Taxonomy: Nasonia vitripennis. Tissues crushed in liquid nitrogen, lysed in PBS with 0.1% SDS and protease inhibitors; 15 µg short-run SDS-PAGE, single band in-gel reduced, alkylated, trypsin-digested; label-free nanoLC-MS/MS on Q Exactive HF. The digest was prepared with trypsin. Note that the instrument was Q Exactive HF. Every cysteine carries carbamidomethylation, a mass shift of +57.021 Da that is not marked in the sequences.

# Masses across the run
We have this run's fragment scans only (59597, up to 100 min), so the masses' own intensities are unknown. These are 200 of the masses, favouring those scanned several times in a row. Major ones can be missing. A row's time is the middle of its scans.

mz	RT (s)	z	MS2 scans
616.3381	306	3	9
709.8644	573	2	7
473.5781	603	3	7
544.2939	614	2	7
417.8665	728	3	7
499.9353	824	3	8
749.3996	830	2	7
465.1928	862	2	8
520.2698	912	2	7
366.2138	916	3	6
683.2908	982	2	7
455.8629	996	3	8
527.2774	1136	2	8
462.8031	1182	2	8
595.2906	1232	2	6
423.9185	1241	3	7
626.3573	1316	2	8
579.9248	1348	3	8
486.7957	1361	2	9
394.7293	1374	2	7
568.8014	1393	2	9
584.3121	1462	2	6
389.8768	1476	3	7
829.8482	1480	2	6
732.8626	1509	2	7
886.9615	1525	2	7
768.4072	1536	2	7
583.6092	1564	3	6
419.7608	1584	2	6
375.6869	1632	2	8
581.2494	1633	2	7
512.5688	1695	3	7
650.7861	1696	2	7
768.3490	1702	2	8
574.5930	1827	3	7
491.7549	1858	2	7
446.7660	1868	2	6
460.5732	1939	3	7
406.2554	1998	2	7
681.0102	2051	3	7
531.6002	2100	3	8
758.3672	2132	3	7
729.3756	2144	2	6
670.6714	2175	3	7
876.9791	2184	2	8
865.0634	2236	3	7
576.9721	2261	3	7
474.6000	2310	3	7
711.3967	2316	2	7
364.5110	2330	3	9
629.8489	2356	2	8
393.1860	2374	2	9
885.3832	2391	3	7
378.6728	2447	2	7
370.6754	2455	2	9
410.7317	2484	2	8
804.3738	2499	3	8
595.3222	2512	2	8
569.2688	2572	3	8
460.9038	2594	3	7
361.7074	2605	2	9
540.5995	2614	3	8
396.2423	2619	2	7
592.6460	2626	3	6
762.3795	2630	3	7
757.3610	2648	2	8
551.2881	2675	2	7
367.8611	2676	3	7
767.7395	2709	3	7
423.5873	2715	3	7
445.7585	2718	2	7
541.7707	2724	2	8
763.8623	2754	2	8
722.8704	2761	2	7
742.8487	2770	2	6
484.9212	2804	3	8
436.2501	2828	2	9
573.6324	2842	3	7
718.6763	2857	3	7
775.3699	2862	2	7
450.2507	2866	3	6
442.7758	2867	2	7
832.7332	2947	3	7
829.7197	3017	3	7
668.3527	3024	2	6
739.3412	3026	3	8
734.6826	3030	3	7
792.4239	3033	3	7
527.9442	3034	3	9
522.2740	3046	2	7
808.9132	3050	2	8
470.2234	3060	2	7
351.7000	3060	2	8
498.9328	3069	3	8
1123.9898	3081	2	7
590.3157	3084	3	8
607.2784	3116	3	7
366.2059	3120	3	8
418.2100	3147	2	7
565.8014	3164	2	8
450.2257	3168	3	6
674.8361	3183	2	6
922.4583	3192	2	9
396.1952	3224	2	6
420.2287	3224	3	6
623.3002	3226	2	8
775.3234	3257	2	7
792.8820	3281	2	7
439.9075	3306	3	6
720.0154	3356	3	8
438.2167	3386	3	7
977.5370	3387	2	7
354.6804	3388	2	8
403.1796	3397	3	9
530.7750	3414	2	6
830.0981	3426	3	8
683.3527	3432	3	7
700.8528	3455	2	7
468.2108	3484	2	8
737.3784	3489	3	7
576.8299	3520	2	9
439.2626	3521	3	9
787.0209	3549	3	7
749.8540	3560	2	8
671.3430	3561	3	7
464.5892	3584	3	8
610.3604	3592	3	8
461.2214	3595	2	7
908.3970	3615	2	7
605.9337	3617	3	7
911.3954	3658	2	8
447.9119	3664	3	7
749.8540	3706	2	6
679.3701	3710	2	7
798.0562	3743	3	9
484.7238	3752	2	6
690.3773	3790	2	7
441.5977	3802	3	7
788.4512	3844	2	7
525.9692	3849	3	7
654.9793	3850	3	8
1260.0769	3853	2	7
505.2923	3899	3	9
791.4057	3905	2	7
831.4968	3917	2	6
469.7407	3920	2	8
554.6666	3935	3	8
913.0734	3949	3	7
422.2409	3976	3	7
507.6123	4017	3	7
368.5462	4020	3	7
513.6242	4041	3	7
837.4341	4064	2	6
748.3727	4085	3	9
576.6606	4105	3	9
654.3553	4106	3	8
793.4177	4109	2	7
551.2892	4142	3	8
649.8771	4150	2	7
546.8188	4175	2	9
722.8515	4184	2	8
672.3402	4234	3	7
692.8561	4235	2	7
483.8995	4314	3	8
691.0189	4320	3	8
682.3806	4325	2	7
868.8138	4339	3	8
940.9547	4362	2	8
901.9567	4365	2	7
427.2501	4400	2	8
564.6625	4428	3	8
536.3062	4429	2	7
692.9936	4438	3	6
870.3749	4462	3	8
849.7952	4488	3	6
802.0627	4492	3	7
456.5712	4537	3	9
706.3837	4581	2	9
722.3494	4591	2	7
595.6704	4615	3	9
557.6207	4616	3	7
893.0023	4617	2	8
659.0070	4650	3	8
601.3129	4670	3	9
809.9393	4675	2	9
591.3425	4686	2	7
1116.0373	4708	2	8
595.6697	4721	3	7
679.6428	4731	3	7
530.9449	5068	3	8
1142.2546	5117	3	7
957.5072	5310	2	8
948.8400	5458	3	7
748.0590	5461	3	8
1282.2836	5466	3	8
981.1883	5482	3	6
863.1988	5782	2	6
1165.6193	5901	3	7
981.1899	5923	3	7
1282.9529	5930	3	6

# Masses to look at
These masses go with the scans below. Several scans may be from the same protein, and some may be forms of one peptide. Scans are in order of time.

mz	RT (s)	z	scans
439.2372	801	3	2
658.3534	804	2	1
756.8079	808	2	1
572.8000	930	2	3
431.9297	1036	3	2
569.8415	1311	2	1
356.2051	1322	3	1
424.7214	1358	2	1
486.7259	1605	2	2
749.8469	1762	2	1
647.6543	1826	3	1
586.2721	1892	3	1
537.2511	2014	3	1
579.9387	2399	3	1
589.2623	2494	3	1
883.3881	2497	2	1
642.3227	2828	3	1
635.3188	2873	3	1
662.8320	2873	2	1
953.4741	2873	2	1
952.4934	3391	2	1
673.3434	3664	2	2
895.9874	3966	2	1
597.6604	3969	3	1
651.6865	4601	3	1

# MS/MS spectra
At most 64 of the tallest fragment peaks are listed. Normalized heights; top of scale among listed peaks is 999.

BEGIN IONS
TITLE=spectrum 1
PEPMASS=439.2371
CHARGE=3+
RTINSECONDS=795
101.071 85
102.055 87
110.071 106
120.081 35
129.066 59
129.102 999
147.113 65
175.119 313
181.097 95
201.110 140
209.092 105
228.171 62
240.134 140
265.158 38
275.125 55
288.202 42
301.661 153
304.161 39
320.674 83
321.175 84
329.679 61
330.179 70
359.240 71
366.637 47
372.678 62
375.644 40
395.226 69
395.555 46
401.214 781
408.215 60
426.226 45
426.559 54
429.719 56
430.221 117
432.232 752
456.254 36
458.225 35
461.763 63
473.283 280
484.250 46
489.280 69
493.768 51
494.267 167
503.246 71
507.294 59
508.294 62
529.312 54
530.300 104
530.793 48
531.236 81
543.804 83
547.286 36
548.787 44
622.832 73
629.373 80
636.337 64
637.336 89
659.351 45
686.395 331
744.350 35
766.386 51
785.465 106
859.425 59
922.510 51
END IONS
Suggested sequence: AGQHHVGGVNAIR 99%
From: Kinesin-like protein (A0A7M7TDY1)
Fragment annotation: 175.119 y1, 288.202 y2, 359.240 y3, 473.283 y4, 629.373 y6, 686.395 y7, 785.465 y8, 922.510 y9, 461.763 y9 2+, 530.300 y10 2+, 622.832 y12 2+, 129.066 b2, 531.236 b5, 744.350 b8, 372.678 b8 2+, 456.254 y4-NH3, 101.071 a2, 503.246 a5, 110.071 immonium H

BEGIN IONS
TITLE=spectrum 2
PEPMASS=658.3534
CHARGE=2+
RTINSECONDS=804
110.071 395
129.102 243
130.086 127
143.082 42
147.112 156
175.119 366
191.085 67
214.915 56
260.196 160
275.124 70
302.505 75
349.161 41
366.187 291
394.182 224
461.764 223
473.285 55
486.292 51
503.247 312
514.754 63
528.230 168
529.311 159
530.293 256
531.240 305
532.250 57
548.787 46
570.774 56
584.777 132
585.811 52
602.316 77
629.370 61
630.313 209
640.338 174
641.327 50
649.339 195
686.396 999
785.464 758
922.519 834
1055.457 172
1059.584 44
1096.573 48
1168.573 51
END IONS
The same neutral mass as scan 1, at another charge and at about the same time. The peaks in common include scan 1's y1, y4, y6, y7, y8, y9, y9 2+ and y10 2+.
Suggested sequence: AGQHHVGGVNAIR 99%
From: Kinesin-like protein (A0A7M7TDY1)
Fragment annotation: 175.119 y1, 473.285 y4, 629.370 y6, 686.396 y7, 785.464 y8, 922.519 y9, 461.764 y9 2+, 1059.584 y10, 530.293 y10 2+, 394.182 b4, 531.240 b5, 630.313 b6, 514.754 b11 2+, 585.811 y11-NH3 2+, 366.187 a4, 503.247 a5, 602.316 a6, 649.339 prec-H2O 2+, 275.124 internal HH, 110.071 immonium H

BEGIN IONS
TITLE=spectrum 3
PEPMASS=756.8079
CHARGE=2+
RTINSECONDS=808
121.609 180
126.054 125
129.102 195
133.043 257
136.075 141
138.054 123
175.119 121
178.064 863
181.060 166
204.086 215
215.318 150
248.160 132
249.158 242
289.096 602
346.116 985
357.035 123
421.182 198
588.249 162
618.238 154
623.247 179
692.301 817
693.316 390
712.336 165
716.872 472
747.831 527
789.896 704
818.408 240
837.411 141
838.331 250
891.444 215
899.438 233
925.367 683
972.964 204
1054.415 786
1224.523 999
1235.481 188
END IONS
Suggested sequence: CQGLESSQSDCNK 99%
From: Kinesin-like protein (A0A7M7TDY1)
Fragment annotation: 421.182 y3, 623.247 y5, 838.331 y7, 925.367 y8, 1054.415 y9, 1224.523 y11, 289.096 b2, 346.116 b3, 588.249 b5, 129.102 y1-H2O, 133.043 a1

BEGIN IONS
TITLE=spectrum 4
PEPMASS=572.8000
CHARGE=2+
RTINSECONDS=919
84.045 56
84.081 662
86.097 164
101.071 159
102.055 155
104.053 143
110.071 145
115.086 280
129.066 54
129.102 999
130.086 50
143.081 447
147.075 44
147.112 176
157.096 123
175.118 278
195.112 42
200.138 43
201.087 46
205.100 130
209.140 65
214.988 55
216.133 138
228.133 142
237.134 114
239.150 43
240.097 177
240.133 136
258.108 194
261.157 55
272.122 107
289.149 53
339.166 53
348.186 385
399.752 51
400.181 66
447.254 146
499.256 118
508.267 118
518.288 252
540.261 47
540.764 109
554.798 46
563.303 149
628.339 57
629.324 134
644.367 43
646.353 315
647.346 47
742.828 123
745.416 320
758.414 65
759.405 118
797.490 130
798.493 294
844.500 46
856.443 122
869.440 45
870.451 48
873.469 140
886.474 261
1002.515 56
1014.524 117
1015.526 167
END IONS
Suggested sequence: AAEQVQAVSNK 99%
From: Kinesin-like protein (A0A7M7TDY1)
Fragment annotation: 147.112 y1, 261.157 y2, 348.186 y3, 447.254 y4, 518.288 y5, 646.353 y6, 745.416 y7, 873.469 y8, 1002.515 y9, 143.081 b2, 272.122 b3, 400.181 b4, 499.256 b5, 129.102 y1-H2O, 130.086 y1-NH3, 628.339 y6-H2O, 629.324 y6-NH3, 856.443 y8-NH3, 115.086 a2, 84.045 immonium E-H2O, 84.081 immonium K-NH3, 101.071 immonium Q, 102.055 immonium E

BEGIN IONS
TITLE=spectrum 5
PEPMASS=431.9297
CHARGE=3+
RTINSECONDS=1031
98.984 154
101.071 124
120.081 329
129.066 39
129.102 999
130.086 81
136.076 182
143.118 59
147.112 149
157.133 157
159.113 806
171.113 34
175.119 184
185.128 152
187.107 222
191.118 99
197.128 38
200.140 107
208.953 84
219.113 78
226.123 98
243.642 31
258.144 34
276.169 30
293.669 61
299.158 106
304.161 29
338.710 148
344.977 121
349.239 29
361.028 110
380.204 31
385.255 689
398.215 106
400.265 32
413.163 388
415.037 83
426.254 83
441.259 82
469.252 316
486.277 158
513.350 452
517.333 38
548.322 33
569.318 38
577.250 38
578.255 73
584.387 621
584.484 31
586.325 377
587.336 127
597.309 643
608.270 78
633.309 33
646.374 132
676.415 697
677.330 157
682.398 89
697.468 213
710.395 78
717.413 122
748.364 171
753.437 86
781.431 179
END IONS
Suggested sequence: RGPSAQIAKPIR 99%
From: Kinesin-like protein (A0A7M7TDY1)
Fragment annotation: 175.119 y1, 385.255 y3, 513.350 y4, 584.387 y5, 697.468 y6, 349.239 y6 2+, 398.215 b4, 469.252 b5, 597.309 b6, 299.158 b6 2+, 710.395 b7, 781.431 b8, 380.204 b4-H2O, 226.123 b5-H2O 2+, 441.259 a5, 569.318 a6, 682.398 a7, 753.437 a8, 426.254 prec-NH3 3+, 101.071 immonium Q

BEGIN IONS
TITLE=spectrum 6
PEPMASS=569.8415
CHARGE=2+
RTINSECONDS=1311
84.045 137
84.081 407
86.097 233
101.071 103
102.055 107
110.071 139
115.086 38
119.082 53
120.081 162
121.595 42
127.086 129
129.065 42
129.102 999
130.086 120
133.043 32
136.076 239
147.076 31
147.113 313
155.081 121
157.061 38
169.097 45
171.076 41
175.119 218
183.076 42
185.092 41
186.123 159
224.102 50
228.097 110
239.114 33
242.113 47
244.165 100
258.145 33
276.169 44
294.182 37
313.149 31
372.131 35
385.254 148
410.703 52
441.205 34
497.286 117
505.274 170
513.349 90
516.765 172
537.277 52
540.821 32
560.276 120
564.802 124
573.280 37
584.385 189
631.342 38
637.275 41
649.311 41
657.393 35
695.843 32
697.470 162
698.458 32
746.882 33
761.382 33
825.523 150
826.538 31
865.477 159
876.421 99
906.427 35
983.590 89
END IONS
Suggested sequence: GPSAQIAKPIR with an M+1 precursor 99%
From: Kinesin-like protein (A0A7M7TDY1)
Fragment annotation: 175.119 y1, 385.254 y3, 513.349 y4, 584.385 y5, 697.470 y6, 825.523 y7, 983.590 y9, 540.821 y10 2+, 155.081 b2, 242.113 b3, 313.149 b4, 441.205 b5, 224.102 b3-H2O, 127.086 a2, 84.045 immonium Q-NH3, 84.081 immonium K-NH3, 86.097 immonium L/I, 101.071 immonium Q

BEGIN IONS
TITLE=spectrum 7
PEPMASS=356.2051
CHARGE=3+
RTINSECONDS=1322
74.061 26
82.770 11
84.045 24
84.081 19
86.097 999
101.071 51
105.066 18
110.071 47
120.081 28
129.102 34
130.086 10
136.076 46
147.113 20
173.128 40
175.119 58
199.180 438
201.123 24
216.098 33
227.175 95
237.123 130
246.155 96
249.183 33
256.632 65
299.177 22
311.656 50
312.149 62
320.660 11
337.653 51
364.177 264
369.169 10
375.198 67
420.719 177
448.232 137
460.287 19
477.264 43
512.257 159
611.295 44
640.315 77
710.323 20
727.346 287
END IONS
Suggested sequence: LLISQHEAR 99%
From: Kinesin-like protein (A0A7M7TDY1)
Fragment annotation: 175.119 y1, 246.155 y2, 375.198 y3, 512.257 y4, 256.632 y4 2+, 640.315 y5, 320.660 y5 2+, 727.346 y6, 364.177 y6 2+, 420.719 y7 2+, 477.264 y8 2+, 227.175 b2, 311.656 y5-H2O 2+, 312.149 y5-NH3 2+, 710.323 y6-NH3, 199.180 a2, 173.128 internal IS-CO, 201.123 internal IS, 216.098 internal SQ, 84.045 immonium E-H2O, 86.097 immonium L/I, 101.071 immonium Q, 110.071 immonium H

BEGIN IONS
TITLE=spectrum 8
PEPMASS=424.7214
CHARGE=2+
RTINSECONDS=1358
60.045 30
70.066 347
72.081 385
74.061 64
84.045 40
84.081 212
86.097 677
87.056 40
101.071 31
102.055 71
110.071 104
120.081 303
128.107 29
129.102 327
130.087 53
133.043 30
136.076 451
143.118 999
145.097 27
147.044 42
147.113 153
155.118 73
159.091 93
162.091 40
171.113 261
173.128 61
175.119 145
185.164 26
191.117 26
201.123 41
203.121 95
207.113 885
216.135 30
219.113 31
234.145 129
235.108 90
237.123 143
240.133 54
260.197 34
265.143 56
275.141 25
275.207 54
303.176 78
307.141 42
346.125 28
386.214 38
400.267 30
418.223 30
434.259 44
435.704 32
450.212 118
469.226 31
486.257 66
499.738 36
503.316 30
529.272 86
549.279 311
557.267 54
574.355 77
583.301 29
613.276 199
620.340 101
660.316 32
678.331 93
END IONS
Suggested sequence: GLEDTVSK 99%
From: Kinesin-like protein (A0A7M7TDY1)
Fragment annotation: 147.113 y1, 234.145 y2, 434.259 y4, 678.331 y6, 171.113 b2, 129.102 y1-H2O, 130.087 y1-NH3, 216.135 y2-H2O, 660.316 y6-H2O, 143.118 a2, 346.125 internal EDT, 60.045 immonium S, 72.081 immonium V, 74.061 immonium T, 84.045 immonium E-H2O, 84.081 immonium K-NH3, 86.097 immonium L/I, 102.055 immonium E

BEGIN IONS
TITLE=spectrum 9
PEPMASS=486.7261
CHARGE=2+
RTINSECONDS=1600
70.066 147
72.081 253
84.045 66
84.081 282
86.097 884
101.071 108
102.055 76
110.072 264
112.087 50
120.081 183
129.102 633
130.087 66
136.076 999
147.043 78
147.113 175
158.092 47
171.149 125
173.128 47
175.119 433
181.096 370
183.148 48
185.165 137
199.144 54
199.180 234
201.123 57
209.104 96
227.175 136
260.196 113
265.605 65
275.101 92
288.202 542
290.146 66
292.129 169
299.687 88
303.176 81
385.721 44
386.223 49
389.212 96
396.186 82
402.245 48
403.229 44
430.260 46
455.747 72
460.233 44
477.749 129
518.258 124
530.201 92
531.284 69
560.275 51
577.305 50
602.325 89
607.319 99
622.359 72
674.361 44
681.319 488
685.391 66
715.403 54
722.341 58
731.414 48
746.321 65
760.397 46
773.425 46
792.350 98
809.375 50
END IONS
Suggested sequence: YQYEVDR 99%
From: Kinesin-like protein (A0A7M7TDY1)
Fragment annotation: 175.119 y1, 290.146 y2, 389.212 y3, 518.258 y4, 681.319 y5, 809.375 y6, 292.129 b2, 158.092 y1-NH3, 792.350 y6-NH3, 396.186 y6-H2O 2+, 275.101 b2-NH3, 72.081 immonium V, 84.045 immonium E-H2O, 101.071 immonium Q, 102.055 immonium E, 112.087 immonium R-NH3, 136.076 immonium Y

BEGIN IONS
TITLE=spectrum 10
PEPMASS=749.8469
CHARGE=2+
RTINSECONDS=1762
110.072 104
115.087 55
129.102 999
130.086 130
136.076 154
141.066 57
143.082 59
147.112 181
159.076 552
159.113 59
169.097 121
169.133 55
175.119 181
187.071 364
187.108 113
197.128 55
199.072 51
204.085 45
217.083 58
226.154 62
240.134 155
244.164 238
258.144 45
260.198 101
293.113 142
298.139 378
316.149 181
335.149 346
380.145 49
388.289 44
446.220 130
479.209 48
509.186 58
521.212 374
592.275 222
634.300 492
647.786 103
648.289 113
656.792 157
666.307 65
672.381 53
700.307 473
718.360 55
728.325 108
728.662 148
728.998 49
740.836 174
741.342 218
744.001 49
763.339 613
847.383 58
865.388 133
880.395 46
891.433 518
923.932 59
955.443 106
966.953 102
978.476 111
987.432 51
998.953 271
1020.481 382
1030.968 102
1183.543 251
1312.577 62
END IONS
Suggested sequence: VSEYEKELGECR 99%
From: Kinesin-like protein (A0A7M7TDY1)
Fragment annotation: 175.119 y1, 335.149 y2, 521.212 y4, 634.300 y5, 763.339 y6, 891.433 y7, 446.220 y7 2+, 1020.481 y8, 1183.543 y9, 592.275 y9 2+, 1312.577 y10, 656.792 y10 2+, 700.307 y11 2+, 187.108 b2, 316.149 b3, 479.209 b4, 865.388 b7, 978.476 b8, 647.786 y10-H2O 2+, 648.289 y10-NH3 2+, 169.097 b2-H2O, 298.139 b3-H2O, 847.383 b7-H2O, 159.113 a2, 740.836 prec-H2O 2+, 741.342 prec-NH3 2+, 159.076 internal GE-CO, 187.071 internal GE, 199.072 internal SE-H2O, 217.083 internal SE, 240.134 internal EK-H2O, 258.144 internal EK, 293.113 internal EY, 380.145 internal SEY, 509.186 internal SEYE, 136.076 immonium Y

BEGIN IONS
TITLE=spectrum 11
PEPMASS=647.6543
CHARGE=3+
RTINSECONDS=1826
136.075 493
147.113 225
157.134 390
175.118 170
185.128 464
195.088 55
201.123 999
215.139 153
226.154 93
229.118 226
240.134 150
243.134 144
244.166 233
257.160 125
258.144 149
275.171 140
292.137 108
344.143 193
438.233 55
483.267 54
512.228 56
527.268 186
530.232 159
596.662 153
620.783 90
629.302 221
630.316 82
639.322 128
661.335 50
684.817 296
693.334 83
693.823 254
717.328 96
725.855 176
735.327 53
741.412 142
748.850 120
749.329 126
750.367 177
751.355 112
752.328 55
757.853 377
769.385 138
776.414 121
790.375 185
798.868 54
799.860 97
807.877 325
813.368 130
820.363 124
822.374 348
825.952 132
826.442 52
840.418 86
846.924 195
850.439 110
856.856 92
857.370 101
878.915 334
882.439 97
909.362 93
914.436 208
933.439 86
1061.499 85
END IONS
Suggested sequence: LALEEQM[Oxidation]DQLRDAHQK 99%
From: Kinesin-like protein (A0A7M7TDY1)
Fragment annotation: 147.113 y1, 275.171 y2, 483.267 y4, 629.302 y10 2+, 693.334 y11 2+, 757.853 y12 2+, 822.374 y13 2+, 878.915 y14 2+, 914.436 y15 2+, 185.128 b2, 257.160 y2-H2O, 258.144 y2-NH3, 661.335 y11-CH4SO 2+, 684.817 y11-NH3 2+, 725.855 y12-CH4SO 2+, 748.850 y12-H2O 2+, 790.375 y13-CH4SO 2+, 846.924 y14-CH4SO 2+, 882.439 y15-CH4SO 2+, 157.134 a2

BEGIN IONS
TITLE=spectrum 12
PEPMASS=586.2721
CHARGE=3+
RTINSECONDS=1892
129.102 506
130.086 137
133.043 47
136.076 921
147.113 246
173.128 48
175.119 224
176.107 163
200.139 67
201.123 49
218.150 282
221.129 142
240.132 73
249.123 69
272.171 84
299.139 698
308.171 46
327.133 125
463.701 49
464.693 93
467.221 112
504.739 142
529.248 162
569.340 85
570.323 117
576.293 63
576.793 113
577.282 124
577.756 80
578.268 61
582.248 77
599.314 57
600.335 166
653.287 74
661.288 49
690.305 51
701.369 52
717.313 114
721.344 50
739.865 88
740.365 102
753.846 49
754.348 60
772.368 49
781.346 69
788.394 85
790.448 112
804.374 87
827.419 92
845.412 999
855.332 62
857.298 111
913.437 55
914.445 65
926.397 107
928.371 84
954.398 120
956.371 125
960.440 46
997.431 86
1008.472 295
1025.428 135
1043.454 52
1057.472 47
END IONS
Suggested sequence: FTLAHQQM[Oxidation]QADYER with an M+3 precursor 90%
From: Kinesin-like protein (A0A7M7TDY1)
Fragment annotation: 175.119 y1, 467.221 y3, 582.248 y4, 653.287 y5, 781.346 y6, 928.371 y7, 464.693 y7 2+, 661.288 y10 2+, 249.123 b2, 578.268 b10-NH3 2+, 717.313 b12-NH3 2+, 221.129 a2, 136.076 immonium Y

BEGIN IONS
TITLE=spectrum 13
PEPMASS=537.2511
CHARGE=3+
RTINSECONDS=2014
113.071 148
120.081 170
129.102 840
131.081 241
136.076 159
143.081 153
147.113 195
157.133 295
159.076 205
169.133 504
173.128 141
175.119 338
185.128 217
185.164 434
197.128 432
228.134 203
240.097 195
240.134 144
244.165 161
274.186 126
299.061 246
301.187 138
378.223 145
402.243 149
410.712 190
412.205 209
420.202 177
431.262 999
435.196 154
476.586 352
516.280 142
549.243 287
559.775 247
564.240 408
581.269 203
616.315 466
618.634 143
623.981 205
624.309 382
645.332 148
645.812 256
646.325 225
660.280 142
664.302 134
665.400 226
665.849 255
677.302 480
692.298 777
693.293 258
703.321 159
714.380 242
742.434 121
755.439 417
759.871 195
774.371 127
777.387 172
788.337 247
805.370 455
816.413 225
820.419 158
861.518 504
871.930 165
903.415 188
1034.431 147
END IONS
Suggested sequence: RDYEQLQQEMNR 99%
From: Kinesin-like protein (A0A7M7TDY1)
Fragment annotation: 175.119 y1, 420.202 y3, 549.243 y4, 677.302 y5, 435.196 b3, 564.240 b4, 692.298 b5, 660.280 y5-NH3, 788.337 y6-NH3, 664.302 a5, 805.370 prec 2+, 136.076 immonium Y

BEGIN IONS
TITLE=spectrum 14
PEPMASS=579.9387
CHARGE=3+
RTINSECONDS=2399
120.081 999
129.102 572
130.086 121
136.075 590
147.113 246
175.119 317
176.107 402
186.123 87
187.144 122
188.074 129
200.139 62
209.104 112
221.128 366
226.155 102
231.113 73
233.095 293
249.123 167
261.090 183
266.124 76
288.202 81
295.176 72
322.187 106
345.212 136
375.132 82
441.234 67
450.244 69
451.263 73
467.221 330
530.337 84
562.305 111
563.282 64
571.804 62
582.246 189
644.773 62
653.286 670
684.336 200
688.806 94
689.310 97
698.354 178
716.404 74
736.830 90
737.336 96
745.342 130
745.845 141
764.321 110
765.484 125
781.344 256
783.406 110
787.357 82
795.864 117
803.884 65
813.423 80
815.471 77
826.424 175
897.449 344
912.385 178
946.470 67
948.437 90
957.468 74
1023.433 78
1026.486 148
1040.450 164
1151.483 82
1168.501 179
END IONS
Suggested sequence: FTLAHQQMQADYER 99%
From: Kinesin-like protein (A0A7M7TDY1)
Fragment annotation: 175.119 y1, 467.221 y3, 582.246 y4, 653.286 y5, 781.344 y6, 912.385 y7, 1040.450 y8, 1168.501 y9, 688.806 y11 2+, 745.342 y12 2+, 795.864 y13 2+, 249.123 b2, 698.354 b6, 826.424 b7, 957.468 b8, 764.321 y6-NH3, 1023.433 y8-NH3, 1151.483 y9-NH3, 644.773 y10-NH3 2+, 736.830 y12-NH3 2+, 787.357 y13-NH3 2+, 231.113 b2-H2O, 221.128 a2, 209.104 internal AH, 266.124 internal HQ, 322.187 internal LAH, 450.244 internal LAHQ, 120.081 immonium F, 136.075 immonium Y, 689.310 y11 2+ isotope, 737.336 y12-NH3 2+ isotope, 745.845 y12 2+ isotope

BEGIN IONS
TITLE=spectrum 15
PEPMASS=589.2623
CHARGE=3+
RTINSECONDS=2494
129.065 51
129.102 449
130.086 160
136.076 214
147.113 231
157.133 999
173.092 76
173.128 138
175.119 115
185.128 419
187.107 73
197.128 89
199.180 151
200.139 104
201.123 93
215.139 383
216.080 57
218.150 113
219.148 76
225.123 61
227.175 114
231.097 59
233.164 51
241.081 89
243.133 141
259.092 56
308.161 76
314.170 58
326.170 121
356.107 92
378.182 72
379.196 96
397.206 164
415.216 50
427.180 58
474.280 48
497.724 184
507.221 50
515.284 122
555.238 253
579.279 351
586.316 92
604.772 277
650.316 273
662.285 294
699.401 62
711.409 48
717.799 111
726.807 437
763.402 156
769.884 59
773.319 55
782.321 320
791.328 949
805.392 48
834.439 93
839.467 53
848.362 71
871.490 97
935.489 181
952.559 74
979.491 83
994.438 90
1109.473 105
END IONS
Suggested sequence: ALEEDVDAMREECAK 99%
From: Kinesin-like protein (A0A7M7TDY1)
Fragment annotation: 147.113 y1, 218.150 y2, 378.182 y3, 507.221 y4, 994.438 y8, 497.724 y8 2+, 1109.473 y9, 555.238 y9 2+, 604.772 y10 2+, 662.285 y11 2+, 726.807 y12 2+, 791.328 y13 2+, 185.128 b2, 314.170 b3, 129.102 y1-H2O, 130.086 y1-NH3, 200.139 y2-H2O, 201.123 y2-NH3, 717.799 y12-H2O 2+, 782.321 y13-H2O 2+, 157.133 a2, 231.097 internal EE-CO, 241.081 internal EE-H2O, 259.092 internal EE
Probably mixed in: EITALAPSTM[Oxidation]K (2+, m/z 589.31): 243.133 b2, 415.216 b4, 579.279 y5, 650.316 y6, 763.402 y7, 834.439 y8, 935.489 y9

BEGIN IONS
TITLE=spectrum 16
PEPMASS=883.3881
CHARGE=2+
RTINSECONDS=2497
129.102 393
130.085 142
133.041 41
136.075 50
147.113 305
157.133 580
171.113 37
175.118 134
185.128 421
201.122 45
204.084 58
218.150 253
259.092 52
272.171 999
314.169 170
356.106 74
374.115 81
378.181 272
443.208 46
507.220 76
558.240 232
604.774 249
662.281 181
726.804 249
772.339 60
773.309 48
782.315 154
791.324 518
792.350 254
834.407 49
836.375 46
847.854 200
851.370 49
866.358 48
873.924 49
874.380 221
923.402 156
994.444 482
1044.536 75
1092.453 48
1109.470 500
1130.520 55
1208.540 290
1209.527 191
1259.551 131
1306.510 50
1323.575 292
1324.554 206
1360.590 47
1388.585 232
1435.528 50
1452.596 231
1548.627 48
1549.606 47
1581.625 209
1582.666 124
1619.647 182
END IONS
The same neutral mass as scan 15, at another charge and at about the same time. Shared peaks include that scan's y3, y4, y8, y9, y10 2+, y11 2+, y12 2+ and y13 2+.
Suggested sequence: ALEEDVDAMREECAK 99%
From: Kinesin-like protein (A0A7M7TDY1)
Fragment annotation: 147.113 y1, 218.150 y2, 378.181 y3, 507.220 y4, 923.402 y7, 994.444 y8, 1109.470 y9, 1208.540 y10, 604.774 y10 2+, 1323.575 y11, 662.281 y11 2+, 1452.596 y12, 726.804 y12 2+, 1581.625 y13, 791.324 y13 2+, 185.128 b2, 314.169 b3, 443.208 b4, 558.240 b5, 772.339 b7, 1130.520 b10, 1259.551 b11, 1388.585 b12, 1548.627 b13, 1619.647 b14, 129.102 y1-H2O, 130.085 y1-NH3, 201.122 y2-NH3, 1092.453 y9-NH3, 782.315 y13-H2O 2+, 157.133 a2, 874.380 prec-H2O 2+, 259.092 internal EE, 133.041 immonium C(cam)

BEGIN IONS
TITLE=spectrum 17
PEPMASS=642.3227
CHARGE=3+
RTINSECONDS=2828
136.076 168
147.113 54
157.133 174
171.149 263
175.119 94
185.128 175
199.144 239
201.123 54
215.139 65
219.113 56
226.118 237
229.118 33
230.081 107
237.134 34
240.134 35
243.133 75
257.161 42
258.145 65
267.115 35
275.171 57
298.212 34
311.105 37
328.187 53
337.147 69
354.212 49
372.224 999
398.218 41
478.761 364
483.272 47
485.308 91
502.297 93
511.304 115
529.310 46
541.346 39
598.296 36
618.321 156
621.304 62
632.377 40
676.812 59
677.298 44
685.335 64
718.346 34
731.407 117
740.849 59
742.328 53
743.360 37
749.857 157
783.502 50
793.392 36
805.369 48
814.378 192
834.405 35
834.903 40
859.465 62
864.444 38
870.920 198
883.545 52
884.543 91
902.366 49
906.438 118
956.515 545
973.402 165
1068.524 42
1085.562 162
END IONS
Relative to scan 11, the neutral mass is about 15.99 Da lighter. The peaks in common include scan 11's b2, y1, y2 and y4. Moved by the same mass, divided by the ion's charge: scan 11's y10 2+ to 621.304, y11 2+ to 685.335, y12 2+ to 749.857, y13 2+ to 814.378, y14 2+ to 870.920.
Suggested sequence: LALEEQMDQLRDAHQK 99%
From: Kinesin-like protein (A0A7M7TDY1)
Fragment annotation: 147.113 y1, 275.171 y2, 483.272 y4, 598.296 y5, 621.304 y10 2+, 685.335 y11 2+, 749.857 y12 2+, 814.378 y13 2+, 870.920 y14 2+, 906.438 y15 2+, 185.128 b2, 298.212 b3, 257.161 y2-H2O, 258.145 y2-NH3, 740.849 y12-H2O 2+, 805.369 y13-H2O 2+, 157.133 a2

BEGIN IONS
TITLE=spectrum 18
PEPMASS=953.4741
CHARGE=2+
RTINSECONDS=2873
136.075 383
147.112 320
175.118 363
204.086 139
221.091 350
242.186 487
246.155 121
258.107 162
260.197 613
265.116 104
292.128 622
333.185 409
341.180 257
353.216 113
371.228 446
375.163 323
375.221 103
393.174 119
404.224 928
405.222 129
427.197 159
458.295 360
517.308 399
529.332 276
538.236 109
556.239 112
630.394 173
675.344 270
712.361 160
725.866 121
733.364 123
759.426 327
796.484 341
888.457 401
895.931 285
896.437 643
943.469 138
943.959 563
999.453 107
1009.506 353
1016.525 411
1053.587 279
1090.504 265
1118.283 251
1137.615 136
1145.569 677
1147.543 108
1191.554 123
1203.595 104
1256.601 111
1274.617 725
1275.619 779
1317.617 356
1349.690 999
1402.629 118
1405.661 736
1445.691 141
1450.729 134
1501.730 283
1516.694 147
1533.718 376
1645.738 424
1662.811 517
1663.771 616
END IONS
Suggested sequence: LKEQMEEQEELIASAR with an M+2 precursor 99%
From: Kinesin-like protein (A0A7M7TDY1)
Fragment annotation: 175.118 y1, 246.155 y2, 333.185 y3, 404.224 y4, 517.308 y5, 630.394 y6, 1016.525 y9, 1145.569 y10, 1274.617 y11, 1405.661 y12, 1533.718 y13, 895.931 y15 2+, 242.186 b2, 371.228 b3, 1256.601 y11-H2O, 1516.694 y13-NH3, 1645.738 y14-NH3, 353.216 b3-H2O, 943.469 prec-H2O 2+, 943.959 prec-NH3 2+, 258.107 internal EQ, 896.437 y15 2+ isotope, 1275.619 y11 isotope

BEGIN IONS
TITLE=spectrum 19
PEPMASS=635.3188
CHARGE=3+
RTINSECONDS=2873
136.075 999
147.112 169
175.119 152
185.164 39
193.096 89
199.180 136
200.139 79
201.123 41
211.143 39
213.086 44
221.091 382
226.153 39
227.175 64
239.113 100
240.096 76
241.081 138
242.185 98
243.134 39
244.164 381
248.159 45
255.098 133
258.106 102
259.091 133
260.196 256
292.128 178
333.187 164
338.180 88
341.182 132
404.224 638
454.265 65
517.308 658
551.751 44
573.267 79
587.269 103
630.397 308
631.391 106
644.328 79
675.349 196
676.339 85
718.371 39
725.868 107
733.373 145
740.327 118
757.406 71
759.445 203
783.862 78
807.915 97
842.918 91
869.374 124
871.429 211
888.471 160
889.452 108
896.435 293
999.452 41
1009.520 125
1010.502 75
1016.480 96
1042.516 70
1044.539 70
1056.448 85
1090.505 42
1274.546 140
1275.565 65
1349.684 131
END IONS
Suggested sequence: LKEQMEEQEELIASAR 99%
From: Kinesin-like protein (A0A7M7TDY1)
Fragment annotation: 175.119 y1, 333.187 y3, 404.224 y4, 517.308 y5, 630.397 y6, 759.445 y7, 888.471 y8, 242.185 b2, 1016.480 b8, 573.267 b9 2+, 1274.546 b10, 999.452 b8-NH3

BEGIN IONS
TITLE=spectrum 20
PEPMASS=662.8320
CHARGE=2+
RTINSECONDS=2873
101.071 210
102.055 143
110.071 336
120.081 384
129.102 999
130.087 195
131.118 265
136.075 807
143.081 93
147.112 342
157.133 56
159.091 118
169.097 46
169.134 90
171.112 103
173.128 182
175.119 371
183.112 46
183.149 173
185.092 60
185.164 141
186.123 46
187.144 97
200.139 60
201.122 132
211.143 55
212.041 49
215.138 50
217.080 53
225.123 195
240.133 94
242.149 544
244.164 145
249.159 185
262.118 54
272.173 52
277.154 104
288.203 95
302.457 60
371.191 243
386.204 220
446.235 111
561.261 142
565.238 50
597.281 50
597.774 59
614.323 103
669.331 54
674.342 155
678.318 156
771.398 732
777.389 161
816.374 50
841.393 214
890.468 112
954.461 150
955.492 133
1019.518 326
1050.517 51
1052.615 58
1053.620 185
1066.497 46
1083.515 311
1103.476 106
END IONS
Suggested sequence: LQELYLM[Oxidation]NER 99%
From: Kinesin-like protein (A0A7M7TDY1)
Fragment annotation: 175.119 y1, 565.238 y4, 678.318 y5, 841.393 y6, 954.461 y7, 1083.515 y8, 242.149 b2, 371.191 b3, 614.323 y5-CH4SO, 777.389 y6-CH4SO, 890.468 y7-CH4SO, 1019.518 y8-CH4SO, 1066.497 y8-NH3, 597.281 y9-H2O 2+, 597.774 y9-NH3 2+, 225.123 b2-NH3, 101.071 immonium Q, 102.055 immonium E, 136.075 immonium Y

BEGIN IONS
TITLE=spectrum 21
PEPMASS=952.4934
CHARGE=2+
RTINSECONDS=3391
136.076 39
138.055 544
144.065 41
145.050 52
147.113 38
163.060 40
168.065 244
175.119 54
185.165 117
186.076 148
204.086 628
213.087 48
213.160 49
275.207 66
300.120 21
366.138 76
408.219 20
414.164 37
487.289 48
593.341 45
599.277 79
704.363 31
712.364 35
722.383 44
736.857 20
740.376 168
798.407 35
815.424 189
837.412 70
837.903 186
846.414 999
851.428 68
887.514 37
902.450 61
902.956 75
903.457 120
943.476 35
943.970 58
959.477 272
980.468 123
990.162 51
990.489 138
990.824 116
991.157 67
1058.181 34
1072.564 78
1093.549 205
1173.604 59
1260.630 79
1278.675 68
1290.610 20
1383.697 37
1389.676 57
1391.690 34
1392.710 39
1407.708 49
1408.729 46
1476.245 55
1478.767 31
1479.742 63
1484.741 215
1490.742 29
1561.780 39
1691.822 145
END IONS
Suggested sequence: VLPDSNGKLEEEFTVAR 99%
From: Kinesin-like protein (A0A7M7TDY1)
Fragment annotation: 175.119 y1, 593.341 y5, 722.383 y6, 851.428 y7, 980.468 y8, 1093.549 y9, 1278.675 y11, 1392.710 y12, 1479.742 y13, 740.376 y13 2+, 1691.822 y15, 846.414 y15 2+, 902.956 y16 2+, 213.160 b2, 837.412 y15-H2O 2+, 837.903 y15-NH3 2+, 185.165 a2, 943.970 prec-NH3 2+, 300.120 internal PDS, 414.164 internal PDSN, 599.277 internal PDSNGK, 903.457 y16 2+ isotope

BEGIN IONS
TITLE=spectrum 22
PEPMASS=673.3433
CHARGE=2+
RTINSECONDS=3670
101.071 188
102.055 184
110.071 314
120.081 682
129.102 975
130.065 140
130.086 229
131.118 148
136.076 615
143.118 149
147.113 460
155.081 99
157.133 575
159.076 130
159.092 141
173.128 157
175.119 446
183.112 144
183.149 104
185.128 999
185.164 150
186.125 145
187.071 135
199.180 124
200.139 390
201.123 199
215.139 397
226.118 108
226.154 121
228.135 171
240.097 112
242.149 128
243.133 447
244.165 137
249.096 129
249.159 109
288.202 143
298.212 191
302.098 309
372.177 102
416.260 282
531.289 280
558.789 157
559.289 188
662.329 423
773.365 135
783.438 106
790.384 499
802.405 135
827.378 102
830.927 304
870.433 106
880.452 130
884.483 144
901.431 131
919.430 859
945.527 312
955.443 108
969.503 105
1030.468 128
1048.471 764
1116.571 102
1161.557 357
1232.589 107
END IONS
Suggested sequence: LALEEQMDQLR 99%
From: Kinesin-like protein (A0A7M7TDY1)
Fragment annotation: 175.119 y1, 288.202 y2, 416.260 y3, 531.289 y4, 662.329 y5, 790.384 y6, 919.430 y7, 1048.471 y8, 1161.557 y9, 1232.589 y10, 185.128 b2, 298.212 b3, 773.365 y6-NH3, 1030.468 y8-H2O, 157.133 a2, 372.177 internal LEE, 101.071 immonium Q, 102.055 immonium E

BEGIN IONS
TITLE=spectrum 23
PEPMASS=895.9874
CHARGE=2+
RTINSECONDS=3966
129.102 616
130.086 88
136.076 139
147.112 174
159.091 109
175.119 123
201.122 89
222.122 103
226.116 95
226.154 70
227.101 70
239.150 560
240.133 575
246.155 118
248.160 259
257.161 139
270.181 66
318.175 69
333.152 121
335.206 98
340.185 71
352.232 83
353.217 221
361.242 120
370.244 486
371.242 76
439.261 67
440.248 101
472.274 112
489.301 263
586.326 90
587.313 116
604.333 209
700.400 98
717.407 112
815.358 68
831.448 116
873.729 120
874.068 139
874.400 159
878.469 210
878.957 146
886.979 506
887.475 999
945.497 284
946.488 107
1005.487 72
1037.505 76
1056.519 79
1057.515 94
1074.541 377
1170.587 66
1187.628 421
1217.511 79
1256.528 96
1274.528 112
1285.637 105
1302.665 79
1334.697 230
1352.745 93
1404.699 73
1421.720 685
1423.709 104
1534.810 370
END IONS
Suggested sequence: QKISFLENNLDQLTK 99%
From: Kinesin-like protein (A0A7M7TDY1)
Fragment annotation: 147.112 y1, 248.160 y2, 361.242 y3, 489.301 y4, 604.333 y5, 717.407 y6, 831.448 y7, 945.497 y8, 1334.697 y11, 1421.720 y12, 1534.810 y13, 257.161 b2, 370.244 b3, 1074.541 b9, 1187.628 b10, 1302.665 b11, 129.102 y1-H2O, 130.086 y1-NH3, 472.274 y4-NH3, 1056.519 y9-H2O, 1170.587 y10-NH3, 1404.699 y12-NH3, 239.150 b2-H2O, 240.133 b2-NH3, 352.232 b3-H2O, 353.217 b3-NH3, 439.261 b4-H2O, 440.248 b4-NH3, 586.326 b5-H2O, 587.313 b5-NH3, 700.400 b6-NH3, 1057.515 b9-NH3, 1285.637 b11-NH3, 886.979 prec-H2O 2+, 887.475 prec-NH3 2+, 201.122 internal IS

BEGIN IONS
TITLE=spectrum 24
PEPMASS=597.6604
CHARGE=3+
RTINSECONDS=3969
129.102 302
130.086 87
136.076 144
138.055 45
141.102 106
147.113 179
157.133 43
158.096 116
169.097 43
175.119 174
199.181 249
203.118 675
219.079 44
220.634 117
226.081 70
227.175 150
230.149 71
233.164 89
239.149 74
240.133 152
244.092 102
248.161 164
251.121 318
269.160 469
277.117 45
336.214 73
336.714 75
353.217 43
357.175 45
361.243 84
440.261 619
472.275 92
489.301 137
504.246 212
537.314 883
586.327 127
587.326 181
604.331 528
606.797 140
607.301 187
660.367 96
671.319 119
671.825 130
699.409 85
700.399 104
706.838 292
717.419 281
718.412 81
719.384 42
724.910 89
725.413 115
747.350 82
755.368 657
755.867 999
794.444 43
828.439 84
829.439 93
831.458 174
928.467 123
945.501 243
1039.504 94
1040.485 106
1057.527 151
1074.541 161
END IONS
Same neutral mass as scan 23, at another charge and at about the same time. Shared peaks include that scan's y1, y2, y3, y4, y5, y7 and y8.
Suggested sequence: QKISFLENNLDQLTK 99%
From: Kinesin-like protein (A0A7M7TDY1)
Fragment annotation: 147.113 y1, 248.161 y2, 361.243 y3, 489.301 y4, 604.331 y5, 831.458 y7, 945.501 y8, 129.102 y1-H2O, 130.086 y1-NH3, 230.149 y2-H2O, 472.275 y4-NH3, 928.467 y8-NH3, 239.149 b2-H2O, 240.133 b2-NH3, 353.217 b3-NH3, 586.327 b5-H2O, 587.326 b5-NH3, 700.399 b6-NH3, 829.439 b7-NH3, 1057.527 b9-NH3, 357.175 internal LEN, 504.246 internal FLEN

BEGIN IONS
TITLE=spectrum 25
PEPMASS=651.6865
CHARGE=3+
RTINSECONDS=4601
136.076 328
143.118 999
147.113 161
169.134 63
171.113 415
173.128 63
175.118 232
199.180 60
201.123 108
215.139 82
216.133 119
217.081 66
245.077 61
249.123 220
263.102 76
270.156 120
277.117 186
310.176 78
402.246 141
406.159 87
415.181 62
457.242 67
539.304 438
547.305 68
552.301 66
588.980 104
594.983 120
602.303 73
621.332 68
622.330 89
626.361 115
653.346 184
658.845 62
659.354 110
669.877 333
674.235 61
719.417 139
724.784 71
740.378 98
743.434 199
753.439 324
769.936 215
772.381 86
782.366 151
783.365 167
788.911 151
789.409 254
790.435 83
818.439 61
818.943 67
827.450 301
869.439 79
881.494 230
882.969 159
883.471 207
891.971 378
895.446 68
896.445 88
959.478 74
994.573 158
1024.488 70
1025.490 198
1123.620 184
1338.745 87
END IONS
Suggested sequence: GLEDTVSKELQTLHNLR 99%
From: Kinesin-like protein (A0A7M7TDY1)
Fragment annotation: 175.118 y1, 402.246 y3, 539.304 y4, 270.156 y4 2+, 753.439 y6, 881.494 y7, 994.573 y8, 1123.620 y9, 626.361 y10 2+, 1338.745 y11, 669.877 y11 2+, 719.417 y12 2+, 769.936 y13 2+, 827.450 y14 2+, 891.971 y15 2+, 594.983 y15 3+, 171.113 b2, 415.181 b4, 818.439 y14-H2O 2+, 818.943 y14-NH3 2+, 882.969 y15-H2O 2+, 143.118 a2, 173.128 internal TV-CO, 201.123 internal TV, 215.139 internal TL, 216.133 internal SK, 217.081 internal DT, 245.077 internal ED, 883.471 y15-H2O 2+ isotope

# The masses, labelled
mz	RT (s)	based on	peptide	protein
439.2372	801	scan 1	AGQHHVGGVNAIR	Kinesin-like protein (A0A7M7TDY1)
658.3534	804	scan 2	AGQHHVGGVNAIR	Kinesin-like protein (A0A7M7TDY1)
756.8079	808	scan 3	CQGLESSQSDCNK	Kinesin-like protein (A0A7M7TDY1)
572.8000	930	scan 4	AAEQVQAVSNK	Kinesin-like protein (A0A7M7TDY1)
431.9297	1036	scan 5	RGPSAQIAKPIR	Kinesin-like protein (A0A7M7TDY1)
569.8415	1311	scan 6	GPSAQIAKPIR with an M+1 precursor	Kinesin-like protein (A0A7M7TDY1)
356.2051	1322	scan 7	LLISQHEAR	Kinesin-like protein (A0A7M7TDY1)
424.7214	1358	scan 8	GLEDTVSK	Kinesin-like protein (A0A7M7TDY1)
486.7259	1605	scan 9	YQYEVDR	Kinesin-like protein (A0A7M7TDY1)
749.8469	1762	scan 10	VSEYEKELGECR	Kinesin-like protein (A0A7M7TDY1)
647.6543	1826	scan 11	LALEEQM[Oxidation]DQLRDAHQK	Kinesin-like protein (A0A7M7TDY1)
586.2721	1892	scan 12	FTLAHQQM[Oxidation]QADYER with an M+3 precursor	Kinesin-like protein (A0A7M7TDY1)
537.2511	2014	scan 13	RDYEQLQQEMNR	Kinesin-like protein (A0A7M7TDY1)
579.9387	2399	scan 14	FTLAHQQMQADYER	Kinesin-like protein (A0A7M7TDY1)
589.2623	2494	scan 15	ALEEDVDAMREECAK	Kinesin-like protein (A0A7M7TDY1)
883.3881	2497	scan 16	ALEEDVDAMREECAK	Kinesin-like protein (A0A7M7TDY1)
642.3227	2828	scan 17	LALEEQMDQLRDAHQK	Kinesin-like protein (A0A7M7TDY1)
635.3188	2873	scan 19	LKEQMEEQEELIASAR	Kinesin-like protein (A0A7M7TDY1)
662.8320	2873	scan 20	LQELYLM[Oxidation]NER	Kinesin-like protein (A0A7M7TDY1)
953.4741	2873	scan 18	LKEQMEEQEELIASAR with an M+2 precursor	Kinesin-like protein (A0A7M7TDY1)
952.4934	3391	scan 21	VLPDSNGKLEEEFTVAR	Kinesin-like protein (A0A7M7TDY1)
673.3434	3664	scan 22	LALEEQMDQLR	Kinesin-like protein (A0A7M7TDY1)
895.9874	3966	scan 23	QKISFLENNLDQLTK	Kinesin-like protein (A0A7M7TDY1)
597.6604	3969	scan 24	QKISFLENNLDQLTK	Kinesin-like protein (A0A7M7TDY1)
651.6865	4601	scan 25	GLEDTVSKELQTLHNLR	Kinesin-like protein (A0A7M7TDY1)

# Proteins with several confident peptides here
- Scans 1, 2, 3, 4, 5, 6, 7, 8, 9, 10, 11, 12, 13, 14, 15, 16, 17, 18, 19, 20, 21, 22, 23, 24 and 25: 19 peptides of Kinesin-like protein (A0A7M7TDY1). These scans cover residues 474-501, 602-618, 635-647, 649-669, 686-700, 703-713, 727-742, 768-781, 793-802, 812-828, 859-873, 924-930 and 943-967 of its 998 residues.